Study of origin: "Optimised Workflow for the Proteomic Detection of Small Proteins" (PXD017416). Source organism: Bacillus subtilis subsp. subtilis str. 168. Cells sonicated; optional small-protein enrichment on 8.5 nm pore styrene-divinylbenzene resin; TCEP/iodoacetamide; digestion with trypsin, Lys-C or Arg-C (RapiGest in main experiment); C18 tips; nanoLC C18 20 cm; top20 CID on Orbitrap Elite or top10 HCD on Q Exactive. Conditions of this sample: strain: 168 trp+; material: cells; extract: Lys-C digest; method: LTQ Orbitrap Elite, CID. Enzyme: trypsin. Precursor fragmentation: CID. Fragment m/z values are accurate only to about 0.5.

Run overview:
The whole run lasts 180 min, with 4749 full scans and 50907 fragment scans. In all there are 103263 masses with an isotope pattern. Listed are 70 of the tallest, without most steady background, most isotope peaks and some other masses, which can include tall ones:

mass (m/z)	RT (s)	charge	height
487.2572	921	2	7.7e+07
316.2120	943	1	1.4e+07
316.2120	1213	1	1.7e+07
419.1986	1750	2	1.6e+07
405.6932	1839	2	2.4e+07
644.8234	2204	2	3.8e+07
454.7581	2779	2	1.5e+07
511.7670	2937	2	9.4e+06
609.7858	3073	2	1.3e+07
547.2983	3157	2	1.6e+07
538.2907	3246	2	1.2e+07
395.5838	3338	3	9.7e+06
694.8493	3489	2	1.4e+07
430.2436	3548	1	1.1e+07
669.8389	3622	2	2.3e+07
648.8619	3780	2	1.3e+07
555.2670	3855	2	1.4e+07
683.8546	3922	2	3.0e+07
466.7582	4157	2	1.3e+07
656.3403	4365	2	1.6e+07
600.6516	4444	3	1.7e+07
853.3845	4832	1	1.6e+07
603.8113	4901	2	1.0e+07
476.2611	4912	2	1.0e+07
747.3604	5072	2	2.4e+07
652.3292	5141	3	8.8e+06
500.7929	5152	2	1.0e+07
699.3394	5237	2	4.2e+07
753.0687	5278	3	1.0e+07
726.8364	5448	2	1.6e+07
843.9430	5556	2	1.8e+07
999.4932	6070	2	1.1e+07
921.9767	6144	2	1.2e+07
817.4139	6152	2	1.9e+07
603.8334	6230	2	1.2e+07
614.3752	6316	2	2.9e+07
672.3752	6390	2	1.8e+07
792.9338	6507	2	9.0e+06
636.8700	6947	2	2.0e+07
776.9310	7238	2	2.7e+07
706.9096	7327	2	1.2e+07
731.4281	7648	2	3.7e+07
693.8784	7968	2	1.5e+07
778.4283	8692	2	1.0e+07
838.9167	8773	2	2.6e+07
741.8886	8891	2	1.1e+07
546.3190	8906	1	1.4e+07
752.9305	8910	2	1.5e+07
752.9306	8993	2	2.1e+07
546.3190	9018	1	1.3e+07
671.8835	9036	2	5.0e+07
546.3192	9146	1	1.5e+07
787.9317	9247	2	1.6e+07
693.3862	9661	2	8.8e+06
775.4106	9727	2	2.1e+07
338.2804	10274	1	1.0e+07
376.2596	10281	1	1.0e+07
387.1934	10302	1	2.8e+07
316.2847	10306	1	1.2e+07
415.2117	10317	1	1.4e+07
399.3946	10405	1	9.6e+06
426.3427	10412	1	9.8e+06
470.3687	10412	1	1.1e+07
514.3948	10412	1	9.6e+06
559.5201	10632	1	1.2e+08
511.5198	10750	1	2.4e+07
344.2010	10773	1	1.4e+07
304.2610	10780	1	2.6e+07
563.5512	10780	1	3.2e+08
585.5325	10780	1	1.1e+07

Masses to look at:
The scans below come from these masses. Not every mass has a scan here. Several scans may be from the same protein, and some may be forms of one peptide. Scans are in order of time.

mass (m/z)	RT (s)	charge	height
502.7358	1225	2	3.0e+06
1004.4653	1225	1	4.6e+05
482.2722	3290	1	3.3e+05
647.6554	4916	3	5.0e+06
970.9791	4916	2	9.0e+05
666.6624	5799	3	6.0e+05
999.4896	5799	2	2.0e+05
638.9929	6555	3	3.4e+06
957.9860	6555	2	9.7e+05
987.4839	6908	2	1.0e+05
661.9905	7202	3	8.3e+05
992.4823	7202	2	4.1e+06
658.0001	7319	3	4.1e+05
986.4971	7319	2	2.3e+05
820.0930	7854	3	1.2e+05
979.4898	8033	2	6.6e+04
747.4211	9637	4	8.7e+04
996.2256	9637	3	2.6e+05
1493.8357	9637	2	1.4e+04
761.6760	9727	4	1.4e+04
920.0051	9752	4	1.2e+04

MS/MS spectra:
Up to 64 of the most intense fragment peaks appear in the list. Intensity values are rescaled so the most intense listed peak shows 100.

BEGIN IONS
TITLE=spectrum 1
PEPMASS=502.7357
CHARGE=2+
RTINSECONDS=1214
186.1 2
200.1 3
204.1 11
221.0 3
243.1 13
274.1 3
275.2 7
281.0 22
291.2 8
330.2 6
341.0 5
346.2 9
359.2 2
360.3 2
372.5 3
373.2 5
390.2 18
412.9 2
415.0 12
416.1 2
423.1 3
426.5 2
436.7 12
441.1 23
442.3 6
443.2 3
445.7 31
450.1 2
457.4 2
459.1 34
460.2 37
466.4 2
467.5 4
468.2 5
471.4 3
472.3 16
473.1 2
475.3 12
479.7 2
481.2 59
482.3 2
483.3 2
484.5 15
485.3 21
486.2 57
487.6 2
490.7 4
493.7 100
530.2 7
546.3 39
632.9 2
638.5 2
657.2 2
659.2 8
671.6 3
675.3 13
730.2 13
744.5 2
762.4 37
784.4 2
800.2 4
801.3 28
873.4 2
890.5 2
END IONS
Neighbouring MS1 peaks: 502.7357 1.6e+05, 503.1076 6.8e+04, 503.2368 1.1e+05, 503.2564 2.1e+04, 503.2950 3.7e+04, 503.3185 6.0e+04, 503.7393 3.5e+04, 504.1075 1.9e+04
Labelled peaks: 204.1 y2 +GK, 275.2 y3 +A, 346.2 y4 +A, 475.3 y5 +E, 546.3 y6 +A, 675.3 y7 +E, 762.4 y8 +S, 445.7 y9++ +Q, 243.1 b2 +[Carbamyl]-AQ, 330.2 b3 +S, 459.1 b4 +E, 530.2 b5 +A, 659.2 b6 +E, 730.2 b7 +A, 801.3 b8 +A, 186.1 y2-H2O, 436.7 y9-H2O++, 441.1 b4-H2O, 493.7 parent-H2O++
Peptide call: [Carbamyl]-AQSEAEAAGK - 90%
Source protein: Isocitrate dehydrogenase [NADP] (icd, P39126)

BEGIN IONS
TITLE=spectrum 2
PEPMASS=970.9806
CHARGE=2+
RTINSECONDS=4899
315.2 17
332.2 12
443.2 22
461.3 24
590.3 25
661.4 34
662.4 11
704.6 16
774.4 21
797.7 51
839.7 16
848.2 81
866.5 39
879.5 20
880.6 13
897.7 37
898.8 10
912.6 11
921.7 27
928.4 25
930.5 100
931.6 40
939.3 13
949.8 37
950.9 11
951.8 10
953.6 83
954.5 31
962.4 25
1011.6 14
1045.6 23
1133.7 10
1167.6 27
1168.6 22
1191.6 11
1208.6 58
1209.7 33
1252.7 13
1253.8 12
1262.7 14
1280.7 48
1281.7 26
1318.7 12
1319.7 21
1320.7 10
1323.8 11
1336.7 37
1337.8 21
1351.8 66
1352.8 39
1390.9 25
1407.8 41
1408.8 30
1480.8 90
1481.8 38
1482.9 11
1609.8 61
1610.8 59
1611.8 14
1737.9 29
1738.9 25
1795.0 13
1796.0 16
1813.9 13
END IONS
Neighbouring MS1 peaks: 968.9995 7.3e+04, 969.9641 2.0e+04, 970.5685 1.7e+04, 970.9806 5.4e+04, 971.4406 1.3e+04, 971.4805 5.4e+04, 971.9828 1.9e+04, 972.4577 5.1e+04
Labelled peaks: 332.2 y3 +QGK, 461.3 y4 +E, 590.3 y5 +E, 661.4 y6 +A, 774.4 y7 +I, 930.5 y8 +R, 1045.6 y9 +D, 1208.6 y10 +Y, 1336.7 y11 +Q, 1407.8 y12 +A, 704.6 y12++, 797.7 y13++ +W, 848.2 y14++ +T, 921.7 y15++ +F, 1011.6 b8, 1167.6 b9 +R, 1280.7 b10 +I, 1351.8 b11 +A, 1480.8 b12 +E, 1609.8 b13 +E, 1737.9 b14 +Q, 1795.0 b15 +G, 315.2 y3-NH3, 1191.6 y10-NH3, 1318.7 y11-H2O, 1319.7 y11-NH3, 879.5 b7-NH3, 1262.7 b10-H2O, 1252.7 a10, 912.6 y8-H2O or y15-H2O++, 962.4 parent-H2O++, 662.4 y6 M+1, 880.6 b7-NH3 M+1, 931.6 y8 M+1, 1168.6 b9 M+1, 1209.7 y10 M+1, 1281.7 b10 M+1, 1320.7 y11-NH3 M+1, 1337.8 y11 M+1, 1352.8 b11 M+1, 1408.8 y12 M+1, 1481.8 b12 M+1, 1610.8 b13 M+1, 1738.9 b14 M+1, 1796.0 b15 M+1
Peptide call: VFTWAQYDRIAEEQGK - 99%
Source protein: Isocitrate dehydrogenase [NADP] (icd, P39126)

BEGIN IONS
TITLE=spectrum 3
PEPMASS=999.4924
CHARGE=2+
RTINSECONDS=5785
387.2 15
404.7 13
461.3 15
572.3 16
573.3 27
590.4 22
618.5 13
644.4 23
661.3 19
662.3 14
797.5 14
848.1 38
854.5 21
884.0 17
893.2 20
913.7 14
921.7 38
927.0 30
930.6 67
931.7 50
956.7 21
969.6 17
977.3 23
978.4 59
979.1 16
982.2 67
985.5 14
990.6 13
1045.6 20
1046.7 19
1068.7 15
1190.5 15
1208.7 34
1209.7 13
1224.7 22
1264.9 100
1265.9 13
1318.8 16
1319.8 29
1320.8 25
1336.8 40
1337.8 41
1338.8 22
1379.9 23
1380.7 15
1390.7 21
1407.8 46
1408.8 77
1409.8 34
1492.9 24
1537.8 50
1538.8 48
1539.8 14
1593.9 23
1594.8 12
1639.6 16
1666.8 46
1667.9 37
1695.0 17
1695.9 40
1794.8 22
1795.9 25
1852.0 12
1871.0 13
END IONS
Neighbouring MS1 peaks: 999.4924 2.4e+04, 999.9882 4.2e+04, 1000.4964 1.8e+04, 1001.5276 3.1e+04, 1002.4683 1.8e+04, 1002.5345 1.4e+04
Compared with scan 2, the neutral mass is about 57.02 Da heavier. Recurring here: that scan's y8, y9, y10, y11, y12, y13++, y14++ and y15++. Moved by the same mass: scan 2's b8 to 1068.7, b9 to 1224.7, b10 to 1337.8, b11 to 1408.8, b12 to 1537.8.
Labelled peaks: 461.3 y4, 590.4 y5 +E, 661.3 y6 +A, 930.6 y8 +RI, 1045.6 y9 +D, 1208.7 y10 +Y, 1336.8 y11 +Q, 1407.8 y12 +A, 1593.9 y13 +W, 797.5 y13++, 1695.0 y14 +T, 848.1 y14++, 921.7 y15++ +F, 1068.7 b8, 1224.7 b9 +R, 1337.8 b10 +I, 1408.8 b11 +A, 1537.8 b12 +E, 1666.8 b13 +E, 1794.8 b14 +Q, 1852.0 b15 +G, 1318.8 y11-H2O, 573.3 y5-NH3 or b4-H2O, 644.4 b5-H2O or y6-NH3, 1319.8 b10-H2O or y11-NH3, 1390.7 y12-NH3 or b11-H2O, 990.6 parent-H2O++, 931.7 y8 M+1, 1209.7 y10 M+1, 1338.8 b10 M+1, 1409.8 b11 M+1, 1538.8 b12 M+1, 1594.8 y13 M+1, 1667.9 b13 M+1, 1795.9 b14 M+1
Peptide call: [Carbamidomethyl]-VFTWAQYDRIAEEQGK - 90%
Source protein: Isocitrate dehydrogenase [NADP] (icd, P39126)

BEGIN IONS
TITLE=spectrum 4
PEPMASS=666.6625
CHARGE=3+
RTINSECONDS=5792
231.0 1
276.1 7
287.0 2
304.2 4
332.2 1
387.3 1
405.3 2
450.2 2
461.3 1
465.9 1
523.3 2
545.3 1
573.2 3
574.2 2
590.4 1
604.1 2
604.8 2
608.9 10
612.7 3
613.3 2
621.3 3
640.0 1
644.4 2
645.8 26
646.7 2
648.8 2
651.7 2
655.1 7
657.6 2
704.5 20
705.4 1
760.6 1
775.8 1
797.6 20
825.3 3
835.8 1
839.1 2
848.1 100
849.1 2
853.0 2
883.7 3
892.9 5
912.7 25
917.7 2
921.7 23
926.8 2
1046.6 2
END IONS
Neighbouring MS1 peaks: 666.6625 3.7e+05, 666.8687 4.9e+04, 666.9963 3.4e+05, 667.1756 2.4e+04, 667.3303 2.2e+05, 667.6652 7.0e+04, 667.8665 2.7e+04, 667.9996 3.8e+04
Same neutral mass as scan 3, at another charge and at about the same time. Shared peaks include scan 3's y13++, y14++ and y15++.
Labelled peaks: 604.8 y10++, 704.5 y12++ +AQ, 797.6 y13++ +W, 848.1 y14++ +T, 921.7 y15++ +F, 304.2 b2 +[Carbamidomethyl]-VF, 405.3 b3 +T, 612.7 b9++, 912.7 y15-H2O++, 608.9 y15-H2O+++, 276.1 a2
Peptide call: [Carbamidomethyl]-VFTWAQYDRIAEEQGK - 85%; alternatively another sequence or form - 15%
Source protein: Isocitrate dehydrogenase [NADP] (icd, P39126)

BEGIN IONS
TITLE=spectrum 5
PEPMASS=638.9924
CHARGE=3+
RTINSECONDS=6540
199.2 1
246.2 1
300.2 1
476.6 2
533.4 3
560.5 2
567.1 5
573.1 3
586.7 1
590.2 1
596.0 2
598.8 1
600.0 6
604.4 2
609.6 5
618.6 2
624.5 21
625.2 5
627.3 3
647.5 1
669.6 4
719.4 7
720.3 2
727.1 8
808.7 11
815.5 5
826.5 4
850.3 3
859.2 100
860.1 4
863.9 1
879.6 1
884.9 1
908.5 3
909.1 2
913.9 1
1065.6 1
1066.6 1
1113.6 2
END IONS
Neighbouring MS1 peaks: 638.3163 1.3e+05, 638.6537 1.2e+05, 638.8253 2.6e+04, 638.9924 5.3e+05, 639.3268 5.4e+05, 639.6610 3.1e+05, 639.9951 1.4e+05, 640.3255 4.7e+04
Labelled peaks: 604.4 y6, 719.4 y7 +D, 669.6 y12++, 727.1 y13++ +D, 808.7 y14++ +Y, 859.2 y15++ +T, 573.1 y15+++, 908.5 y16++ +V, 1065.6 b9, 826.5 b15-H2O++, 720.3 y7 M+1
Peptide call: VVTYDFARLMDGATEVK - 99%
Source protein: Isocitrate dehydrogenase [NADP] (icd, P39126)

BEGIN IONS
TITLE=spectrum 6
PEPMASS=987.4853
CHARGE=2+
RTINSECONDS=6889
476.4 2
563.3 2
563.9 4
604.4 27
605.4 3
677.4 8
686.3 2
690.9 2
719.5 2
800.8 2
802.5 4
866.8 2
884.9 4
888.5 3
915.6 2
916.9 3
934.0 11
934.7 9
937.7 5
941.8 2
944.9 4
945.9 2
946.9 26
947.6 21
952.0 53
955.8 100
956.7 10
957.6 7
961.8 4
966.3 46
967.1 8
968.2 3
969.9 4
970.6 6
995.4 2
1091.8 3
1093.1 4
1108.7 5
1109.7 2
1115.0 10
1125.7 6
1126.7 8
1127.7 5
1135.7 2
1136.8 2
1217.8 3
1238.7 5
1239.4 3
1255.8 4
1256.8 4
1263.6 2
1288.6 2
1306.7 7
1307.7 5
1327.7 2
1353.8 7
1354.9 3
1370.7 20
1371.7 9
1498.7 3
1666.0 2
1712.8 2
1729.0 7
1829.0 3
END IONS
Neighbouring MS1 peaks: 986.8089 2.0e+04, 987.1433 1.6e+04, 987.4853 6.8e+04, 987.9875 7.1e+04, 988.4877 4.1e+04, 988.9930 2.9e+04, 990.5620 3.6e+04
Labelled peaks: 476.4 y4, 604.4 y6 +GA, 719.5 y7 +D, 1135.7 y10 +RLM[Oxidation], 995.4 b8, 1108.7 b9 +L, 1255.8 b10 +M[Oxidation], 1370.7 b11 +D, 1498.7 b13 +GA, 1729.0 b15 +TE, 1238.7 b10-NH3, 605.4 y6 M+1, 1109.7 b9 M+1, 1371.7 b11 M+1
Peptide call: [Carbamyl]-VVTYDFARLM[Oxidation]DGATEVK - 40%; alternatively another sequence or form - 60%
Source protein: Isocitrate dehydrogenase [NADP] (icd, P39126), if the peptide is right

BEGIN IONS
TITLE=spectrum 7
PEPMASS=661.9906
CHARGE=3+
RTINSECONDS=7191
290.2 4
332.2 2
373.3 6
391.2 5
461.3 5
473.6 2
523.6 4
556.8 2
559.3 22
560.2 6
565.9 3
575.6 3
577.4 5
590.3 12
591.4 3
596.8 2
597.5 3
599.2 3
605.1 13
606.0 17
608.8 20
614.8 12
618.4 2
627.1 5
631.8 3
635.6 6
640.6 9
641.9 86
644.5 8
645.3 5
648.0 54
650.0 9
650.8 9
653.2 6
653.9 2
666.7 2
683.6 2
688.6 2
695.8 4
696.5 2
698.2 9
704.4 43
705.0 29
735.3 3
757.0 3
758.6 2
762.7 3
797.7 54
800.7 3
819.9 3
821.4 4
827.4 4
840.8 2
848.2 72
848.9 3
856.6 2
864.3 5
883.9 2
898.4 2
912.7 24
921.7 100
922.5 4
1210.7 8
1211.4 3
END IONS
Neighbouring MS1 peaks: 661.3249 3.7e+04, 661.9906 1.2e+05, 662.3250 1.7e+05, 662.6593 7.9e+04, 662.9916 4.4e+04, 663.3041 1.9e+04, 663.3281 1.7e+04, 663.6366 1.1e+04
Against scan 4, this peptide measures about 14.02 Da lighter. Shared peaks include that scan's y10++, y12++, y13++, y14++ and y15++. Moved by the same mass, divided by the ion's charge: scan 4's b2 to 290.2, b3 to 391.2, b9++ to 606.0.
Labelled peaks: 332.2 y3 +QGK, 461.3 y4 +E, 590.3 y5 +E, 523.6 y9++, 605.1 y10++ +Y, 704.4 y12++ +AQ, 797.7 y13++ +W, 848.2 y14++ +T, 921.7 y15++ +F, 614.8 y15+++, 290.2 b2 +[Carbamyl]-VF, 391.2 b3 +T, 577.4 b4 +W, 1210.7 b9, 606.0 b9++, 698.2 b11++ +IA, 912.7 y15-H2O++, 608.8 y15-H2O+++, 373.3 b3-H2O, 559.3 b4-H2O, 560.2 b4-H2O M+1, 591.4 y5 M+1
Peptide call: [Carbamyl]-VFTWAQYDRIAEEQGK - 90%
Source protein: Isocitrate dehydrogenase [NADP] (icd, P39126)

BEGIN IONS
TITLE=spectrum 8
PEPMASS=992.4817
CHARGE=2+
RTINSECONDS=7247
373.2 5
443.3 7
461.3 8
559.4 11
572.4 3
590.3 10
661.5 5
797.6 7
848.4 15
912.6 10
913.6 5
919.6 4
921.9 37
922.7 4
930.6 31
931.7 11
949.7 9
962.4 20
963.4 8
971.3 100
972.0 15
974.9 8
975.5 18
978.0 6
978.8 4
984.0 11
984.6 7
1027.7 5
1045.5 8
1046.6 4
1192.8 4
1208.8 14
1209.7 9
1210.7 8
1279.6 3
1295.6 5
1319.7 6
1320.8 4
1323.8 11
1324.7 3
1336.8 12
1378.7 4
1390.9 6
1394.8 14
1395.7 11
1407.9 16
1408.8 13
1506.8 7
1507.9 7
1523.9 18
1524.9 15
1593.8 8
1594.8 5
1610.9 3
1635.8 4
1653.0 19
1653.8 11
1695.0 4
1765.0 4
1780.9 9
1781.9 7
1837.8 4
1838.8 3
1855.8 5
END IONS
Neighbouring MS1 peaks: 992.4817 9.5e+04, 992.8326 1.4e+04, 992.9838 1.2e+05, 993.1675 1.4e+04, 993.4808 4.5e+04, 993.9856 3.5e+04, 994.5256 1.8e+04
The same neutral mass as scan 7, in a different charge state. Recurring here: that scan's b9, y4, y5, y13++ and y15++.
Labelled peaks: 461.3 y4, 590.3 y5 +E, 661.5 y6 +A, 930.6 y8 +RI, 1045.5 y9 +D, 1208.8 y10 +Y, 1336.8 y11 +Q, 1407.9 y12 +A, 797.6 y13++ +W, 1695.0 y14 +T, 921.9 y15++ +F, 1210.7 b9, 1323.8 b10 +I, 1394.8 b11 +A, 1523.9 b12 +E, 1653.0 b13 +E, 1780.9 b14 +Q, 919.6 b15++ +G, 443.3 y4-H2O, 572.4 y5-H2O, 1027.7 y9-H2O, 1319.7 y11-NH3, 1390.9 y12-NH3, 373.2 b3-H2O, 559.4 b4-H2O, 1192.8 b9-H2O, 1506.8 b12-NH3, 1635.8 b13-NH3, 912.6 y8-H2O or y15-H2O++, 931.7 y8 M+1, 1046.6 y9 M+1, 1209.7 y10 M+1, 1320.8 y11-NH3 M+1, 1324.7 b10 M+1, 1395.7 b11 M+1, 1408.8 y12 M+1, 1507.9 b12-NH3 M+1, 1524.9 b12 M+1, 1653.8 b13 M+1, 1781.9 b14 M+1
Peptide call: [Carbamyl]-VFTWAQYDRIAEEQGK - 85%; alternatively another sequence or form - 15%
Source protein: Isocitrate dehydrogenase [NADP] (icd, P39126)

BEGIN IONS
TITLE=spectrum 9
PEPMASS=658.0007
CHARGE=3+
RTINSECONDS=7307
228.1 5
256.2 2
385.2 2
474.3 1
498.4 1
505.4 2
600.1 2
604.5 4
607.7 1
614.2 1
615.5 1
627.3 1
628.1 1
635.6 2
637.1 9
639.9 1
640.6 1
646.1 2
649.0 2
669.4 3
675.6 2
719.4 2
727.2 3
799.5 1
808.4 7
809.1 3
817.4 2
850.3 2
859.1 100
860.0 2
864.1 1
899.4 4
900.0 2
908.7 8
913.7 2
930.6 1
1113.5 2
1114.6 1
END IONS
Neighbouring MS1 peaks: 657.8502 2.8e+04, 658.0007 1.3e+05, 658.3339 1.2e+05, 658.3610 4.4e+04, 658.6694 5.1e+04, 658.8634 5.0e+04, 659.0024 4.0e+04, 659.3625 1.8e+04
Compared with scan 5, the neutral mass is about 57.02 Da heavier. Recurring here: scan 5's y6, y7, y12++, y13++, y14++, y15++ and y16++.
Labelled peaks: 604.5 y6, 719.4 y7 +D, 669.4 y12++, 727.2 y13++ +D, 808.4 y14++ +Y, 859.1 y15++ +T, 908.7 y16++ +V, 256.2 b2 +[Carbamidomethyl]-VV, 899.4 y16-H2O++
Peptide call: [Carbamidomethyl]-VVTYDFARLMDGATEVK - 85%; alternatively another sequence or form - 15%
Source protein: Isocitrate dehydrogenase [NADP] (icd, P39126)

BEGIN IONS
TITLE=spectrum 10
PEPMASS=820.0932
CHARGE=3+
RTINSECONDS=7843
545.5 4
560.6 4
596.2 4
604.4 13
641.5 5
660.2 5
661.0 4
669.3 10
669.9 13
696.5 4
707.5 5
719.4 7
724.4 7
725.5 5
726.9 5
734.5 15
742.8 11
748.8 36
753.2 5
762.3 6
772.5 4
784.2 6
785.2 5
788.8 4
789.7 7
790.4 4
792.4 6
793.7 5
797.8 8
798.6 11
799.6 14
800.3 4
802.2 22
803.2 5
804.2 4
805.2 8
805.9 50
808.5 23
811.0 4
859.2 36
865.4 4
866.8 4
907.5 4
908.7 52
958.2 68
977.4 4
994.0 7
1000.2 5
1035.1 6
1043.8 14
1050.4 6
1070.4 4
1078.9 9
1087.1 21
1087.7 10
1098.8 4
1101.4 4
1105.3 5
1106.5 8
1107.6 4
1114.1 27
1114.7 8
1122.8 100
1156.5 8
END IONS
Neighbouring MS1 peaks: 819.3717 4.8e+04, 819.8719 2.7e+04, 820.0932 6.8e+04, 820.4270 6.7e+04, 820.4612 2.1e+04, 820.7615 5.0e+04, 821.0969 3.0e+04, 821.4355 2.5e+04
Compared with scan 9, the neutral mass is about 486.28 Da heavier. The peaks in common include that scan's y6, y7, y12++, y13++, y14++, y15++ and y16++.
Labelled peaks: 604.4 y6, 719.4 y7 +D, 669.3 y12++, 726.9 y13++ +D, 808.5 y14++ +Y, 859.2 y15++ +T, 908.7 y16++ +V, 958.2 y17++ +V, 1043.8 y18++ +K[Carbamyl], 1087.1 y19++ +S, 1122.8 y20++ +A, 799.6 y14-H2O++, 748.8 b13++ or y20+++
Peptide call: TIASK[Carbamyl]VVTYDFARLMDGATEVK - 90%
Source protein: Isocitrate dehydrogenase [NADP] (icd, P39126)

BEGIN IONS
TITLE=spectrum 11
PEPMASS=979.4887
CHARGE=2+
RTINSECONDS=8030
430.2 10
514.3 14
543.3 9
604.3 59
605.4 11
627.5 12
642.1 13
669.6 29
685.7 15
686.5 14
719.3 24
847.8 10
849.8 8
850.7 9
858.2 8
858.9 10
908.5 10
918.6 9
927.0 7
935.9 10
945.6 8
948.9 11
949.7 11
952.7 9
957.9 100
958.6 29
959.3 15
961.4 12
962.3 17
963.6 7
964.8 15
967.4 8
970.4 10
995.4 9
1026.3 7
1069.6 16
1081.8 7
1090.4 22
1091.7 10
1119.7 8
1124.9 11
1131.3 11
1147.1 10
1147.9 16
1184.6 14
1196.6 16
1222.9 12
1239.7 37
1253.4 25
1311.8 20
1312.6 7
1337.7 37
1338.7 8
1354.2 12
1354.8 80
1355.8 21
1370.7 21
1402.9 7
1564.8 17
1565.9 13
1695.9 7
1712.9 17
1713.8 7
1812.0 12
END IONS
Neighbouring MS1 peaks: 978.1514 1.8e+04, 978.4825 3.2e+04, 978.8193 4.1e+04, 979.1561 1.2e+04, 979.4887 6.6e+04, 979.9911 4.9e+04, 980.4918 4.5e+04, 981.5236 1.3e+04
Compared with scan 9, this peptide measures about 14.02 Da lighter. Shared peaks include scan 9's y6, y7, y12++, y15++ and y16++.
Labelled peaks: 604.3 y6, 719.3 y7 +D, 963.6 y9 +LM, 1119.7 y10 +R, 1337.7 y12 +FA, 669.6 y12++, 858.9 y15++ +TYD, 908.5 y16++ +V, 995.4 b8, 1239.7 b10 +LM, 1354.8 b11 +D, 1712.9 b15, 1812.0 b16 +V, 945.6 y9-H2O, 1091.7 b9-NH3, 1695.9 b15-NH3, 967.4 a8, 970.4 parent-H2O++, 605.4 y6 M+1, 1338.7 y12 M+1, 1355.8 b11 M+1, 1713.8 b15 M+1
Peptide call: [Carbamyl]-VVTYDFARLMDGATEVK - 90%
Source protein: Isocitrate dehydrogenase [NADP] (icd, P39126)

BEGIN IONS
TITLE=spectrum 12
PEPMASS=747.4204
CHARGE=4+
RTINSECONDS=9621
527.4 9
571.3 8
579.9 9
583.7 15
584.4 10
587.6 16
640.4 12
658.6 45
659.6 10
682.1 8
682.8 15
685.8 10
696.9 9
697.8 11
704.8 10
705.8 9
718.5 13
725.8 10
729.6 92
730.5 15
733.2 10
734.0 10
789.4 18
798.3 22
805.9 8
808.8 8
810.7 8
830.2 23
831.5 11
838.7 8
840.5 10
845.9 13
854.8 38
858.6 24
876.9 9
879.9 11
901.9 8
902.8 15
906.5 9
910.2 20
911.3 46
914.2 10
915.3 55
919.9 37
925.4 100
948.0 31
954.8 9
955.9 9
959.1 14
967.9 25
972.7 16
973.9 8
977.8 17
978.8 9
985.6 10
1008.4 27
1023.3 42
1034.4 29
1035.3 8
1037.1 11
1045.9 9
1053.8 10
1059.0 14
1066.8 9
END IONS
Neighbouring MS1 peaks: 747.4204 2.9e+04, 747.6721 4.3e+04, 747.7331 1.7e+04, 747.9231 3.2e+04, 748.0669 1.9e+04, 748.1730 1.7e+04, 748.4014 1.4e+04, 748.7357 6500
Labelled peaks: 587.6 y5, 658.6 y6 +A, 729.6 y7 +A, 858.6 y8 +E, 972.7 y9 +N, 854.8 y15++, 911.3 y16++ +L, 967.9 y17++ +L, 1045.9 y19++ +GV, 925.4 y26+++, 584.4 b6, 1053.8 b11, 830.2 b16++, 915.3 b18++ +LG, 901.9 y16-H2O++, 1008.4 b19++ or y18-H2O++, 659.6 y6 M+1, 730.5 y7 M+1
Peptide call: VNPSSVILSGVLLLEHLGWNEAADLVIK - 99%
Source protein: Isocitrate dehydrogenase [NADP] (icd, P39126)

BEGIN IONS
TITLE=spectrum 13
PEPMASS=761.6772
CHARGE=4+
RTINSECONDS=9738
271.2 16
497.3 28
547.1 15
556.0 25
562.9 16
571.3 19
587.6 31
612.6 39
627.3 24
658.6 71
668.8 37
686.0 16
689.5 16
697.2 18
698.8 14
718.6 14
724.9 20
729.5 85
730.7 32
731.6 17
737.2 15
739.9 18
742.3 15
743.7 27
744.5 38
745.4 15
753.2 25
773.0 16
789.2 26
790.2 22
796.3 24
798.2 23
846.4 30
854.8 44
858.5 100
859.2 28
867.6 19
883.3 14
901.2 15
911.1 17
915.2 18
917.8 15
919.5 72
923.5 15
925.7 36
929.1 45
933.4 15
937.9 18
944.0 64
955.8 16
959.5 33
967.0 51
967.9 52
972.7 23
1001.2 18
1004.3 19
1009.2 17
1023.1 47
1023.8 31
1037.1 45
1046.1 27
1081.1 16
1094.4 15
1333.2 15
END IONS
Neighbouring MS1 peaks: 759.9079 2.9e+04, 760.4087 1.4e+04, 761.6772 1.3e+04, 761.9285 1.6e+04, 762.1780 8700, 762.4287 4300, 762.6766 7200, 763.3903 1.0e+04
Labelled peaks: no ion series assigned
Peptide call: no confident match

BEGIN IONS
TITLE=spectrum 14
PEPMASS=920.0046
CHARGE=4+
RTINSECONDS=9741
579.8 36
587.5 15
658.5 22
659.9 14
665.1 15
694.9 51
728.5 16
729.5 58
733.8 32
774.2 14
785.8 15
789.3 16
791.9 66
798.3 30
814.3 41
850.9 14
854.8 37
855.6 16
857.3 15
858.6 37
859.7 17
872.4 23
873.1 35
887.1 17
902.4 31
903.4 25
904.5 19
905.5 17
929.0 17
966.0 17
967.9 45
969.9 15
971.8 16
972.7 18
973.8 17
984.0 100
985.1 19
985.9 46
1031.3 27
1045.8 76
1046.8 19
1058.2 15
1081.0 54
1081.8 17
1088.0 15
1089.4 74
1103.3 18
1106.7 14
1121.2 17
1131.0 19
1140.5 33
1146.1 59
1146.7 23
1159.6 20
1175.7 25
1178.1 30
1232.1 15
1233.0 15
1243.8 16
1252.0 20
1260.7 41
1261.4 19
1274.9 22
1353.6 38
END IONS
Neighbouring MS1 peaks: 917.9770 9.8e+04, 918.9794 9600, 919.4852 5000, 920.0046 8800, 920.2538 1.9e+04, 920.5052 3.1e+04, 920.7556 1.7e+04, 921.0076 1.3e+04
Relative to scan 12, the neutral mass is about 690.34 Da heavier. Recurring here: that scan's y5, y6, y7, y8, y9, y15++, y17++ and y19++. Shifted by that mass: that scan's b6 to 1274.9 (b12 here).
Labelled peaks: 587.5 y5, 658.5 y6 +A, 729.5 y7 +A, 858.6 y8 +E, 972.7 y9 +N, 665.1 y12++ +LGW, 798.3 y14++ +EH, 854.8 y15++ +L, 967.9 y17++ +LL, 1045.8 y19++ +GV, 1089.4 y20++ +S, 1146.1 y21++ +L, 1252.0 y23++ +VI, 1175.7 b11, 1274.9 b12 +V, 929.0 b18++, 985.9 b19++ +L, 1106.7 b21++ +LE, 1232.1 b23++ +HL, 1353.6 b25++ +GW, 984.0 b27+++ +NE, 1178.1 b33+++, 859.7 y8 M+1
Peptide call: [Carbamyl]-YAGLDKVNPSSVILSGVLLLEHLGWNEAADLVIK - 55%; alternatively YAGLDK[Carbamyl]VNPSSVILSGVLLLEHLGWNEAADLVIK - 15%; alternatively another sequence or form - 30%
The site of the modification is ambiguous.
Source protein: Isocitrate dehydrogenase [NADP] (icd, P39126), if the peptide is right

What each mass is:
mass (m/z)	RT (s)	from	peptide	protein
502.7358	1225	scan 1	[Carbamyl]-AQSEAEAAGK	icd
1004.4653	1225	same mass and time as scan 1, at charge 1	[Carbamyl]-AQSEAEAAGK	icd
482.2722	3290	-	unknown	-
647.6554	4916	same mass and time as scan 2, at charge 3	VFTWAQYDRIAEEQGK	icd
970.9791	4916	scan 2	VFTWAQYDRIAEEQGK	icd
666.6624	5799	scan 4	[Carbamidomethyl]-VFTWAQYDRIAEEQGK	icd
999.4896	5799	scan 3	[Carbamidomethyl]-VFTWAQYDRIAEEQGK	icd
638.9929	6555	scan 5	VVTYDFARLMDGATEVK	icd
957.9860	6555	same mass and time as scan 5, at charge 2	VVTYDFARLMDGATEVK	icd
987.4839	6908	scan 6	[Carbamyl]-VVTYDFARLM[Oxidation]DGATEVK (only a guess)	icd, if the peptide is right
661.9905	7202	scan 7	[Carbamyl]-VFTWAQYDRIAEEQGK	icd
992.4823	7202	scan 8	[Carbamyl]-VFTWAQYDRIAEEQGK	icd
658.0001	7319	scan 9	[Carbamidomethyl]-VVTYDFARLMDGATEVK	icd
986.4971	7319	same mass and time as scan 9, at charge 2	[Carbamidomethyl]-VVTYDFARLMDGATEVK	icd
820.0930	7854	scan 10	TIASK[Carbamyl]VVTYDFARLMDGATEVK	icd
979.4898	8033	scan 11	[Carbamyl]-VVTYDFARLMDGATEVK	icd
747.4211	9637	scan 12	VNPSSVILSGVLLLEHLGWNEAADLVIK	icd
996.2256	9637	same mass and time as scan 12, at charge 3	VNPSSVILSGVLLLEHLGWNEAADLVIK	icd
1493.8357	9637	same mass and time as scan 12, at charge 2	VNPSSVILSGVLLLEHLGWNEAADLVIK	icd
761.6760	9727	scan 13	unknown	-
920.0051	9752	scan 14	[Carbamyl]-YAGLDKVNPSSVILSGVLLLEHLGWNEAADLVIK (uncertain)	icd, if the peptide is right

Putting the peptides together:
- Scans 1, 2, 3, 4, 5, 7, 8, 9, 10, 11 and 12: 5 peptides of Isocitrate dehydrogenase [NADP] (icd, P39126). These scans cover residues 248-263, 269-278, 357-384 and 389-410 of its 423 residues. Scans 6 and 14 may belong here too.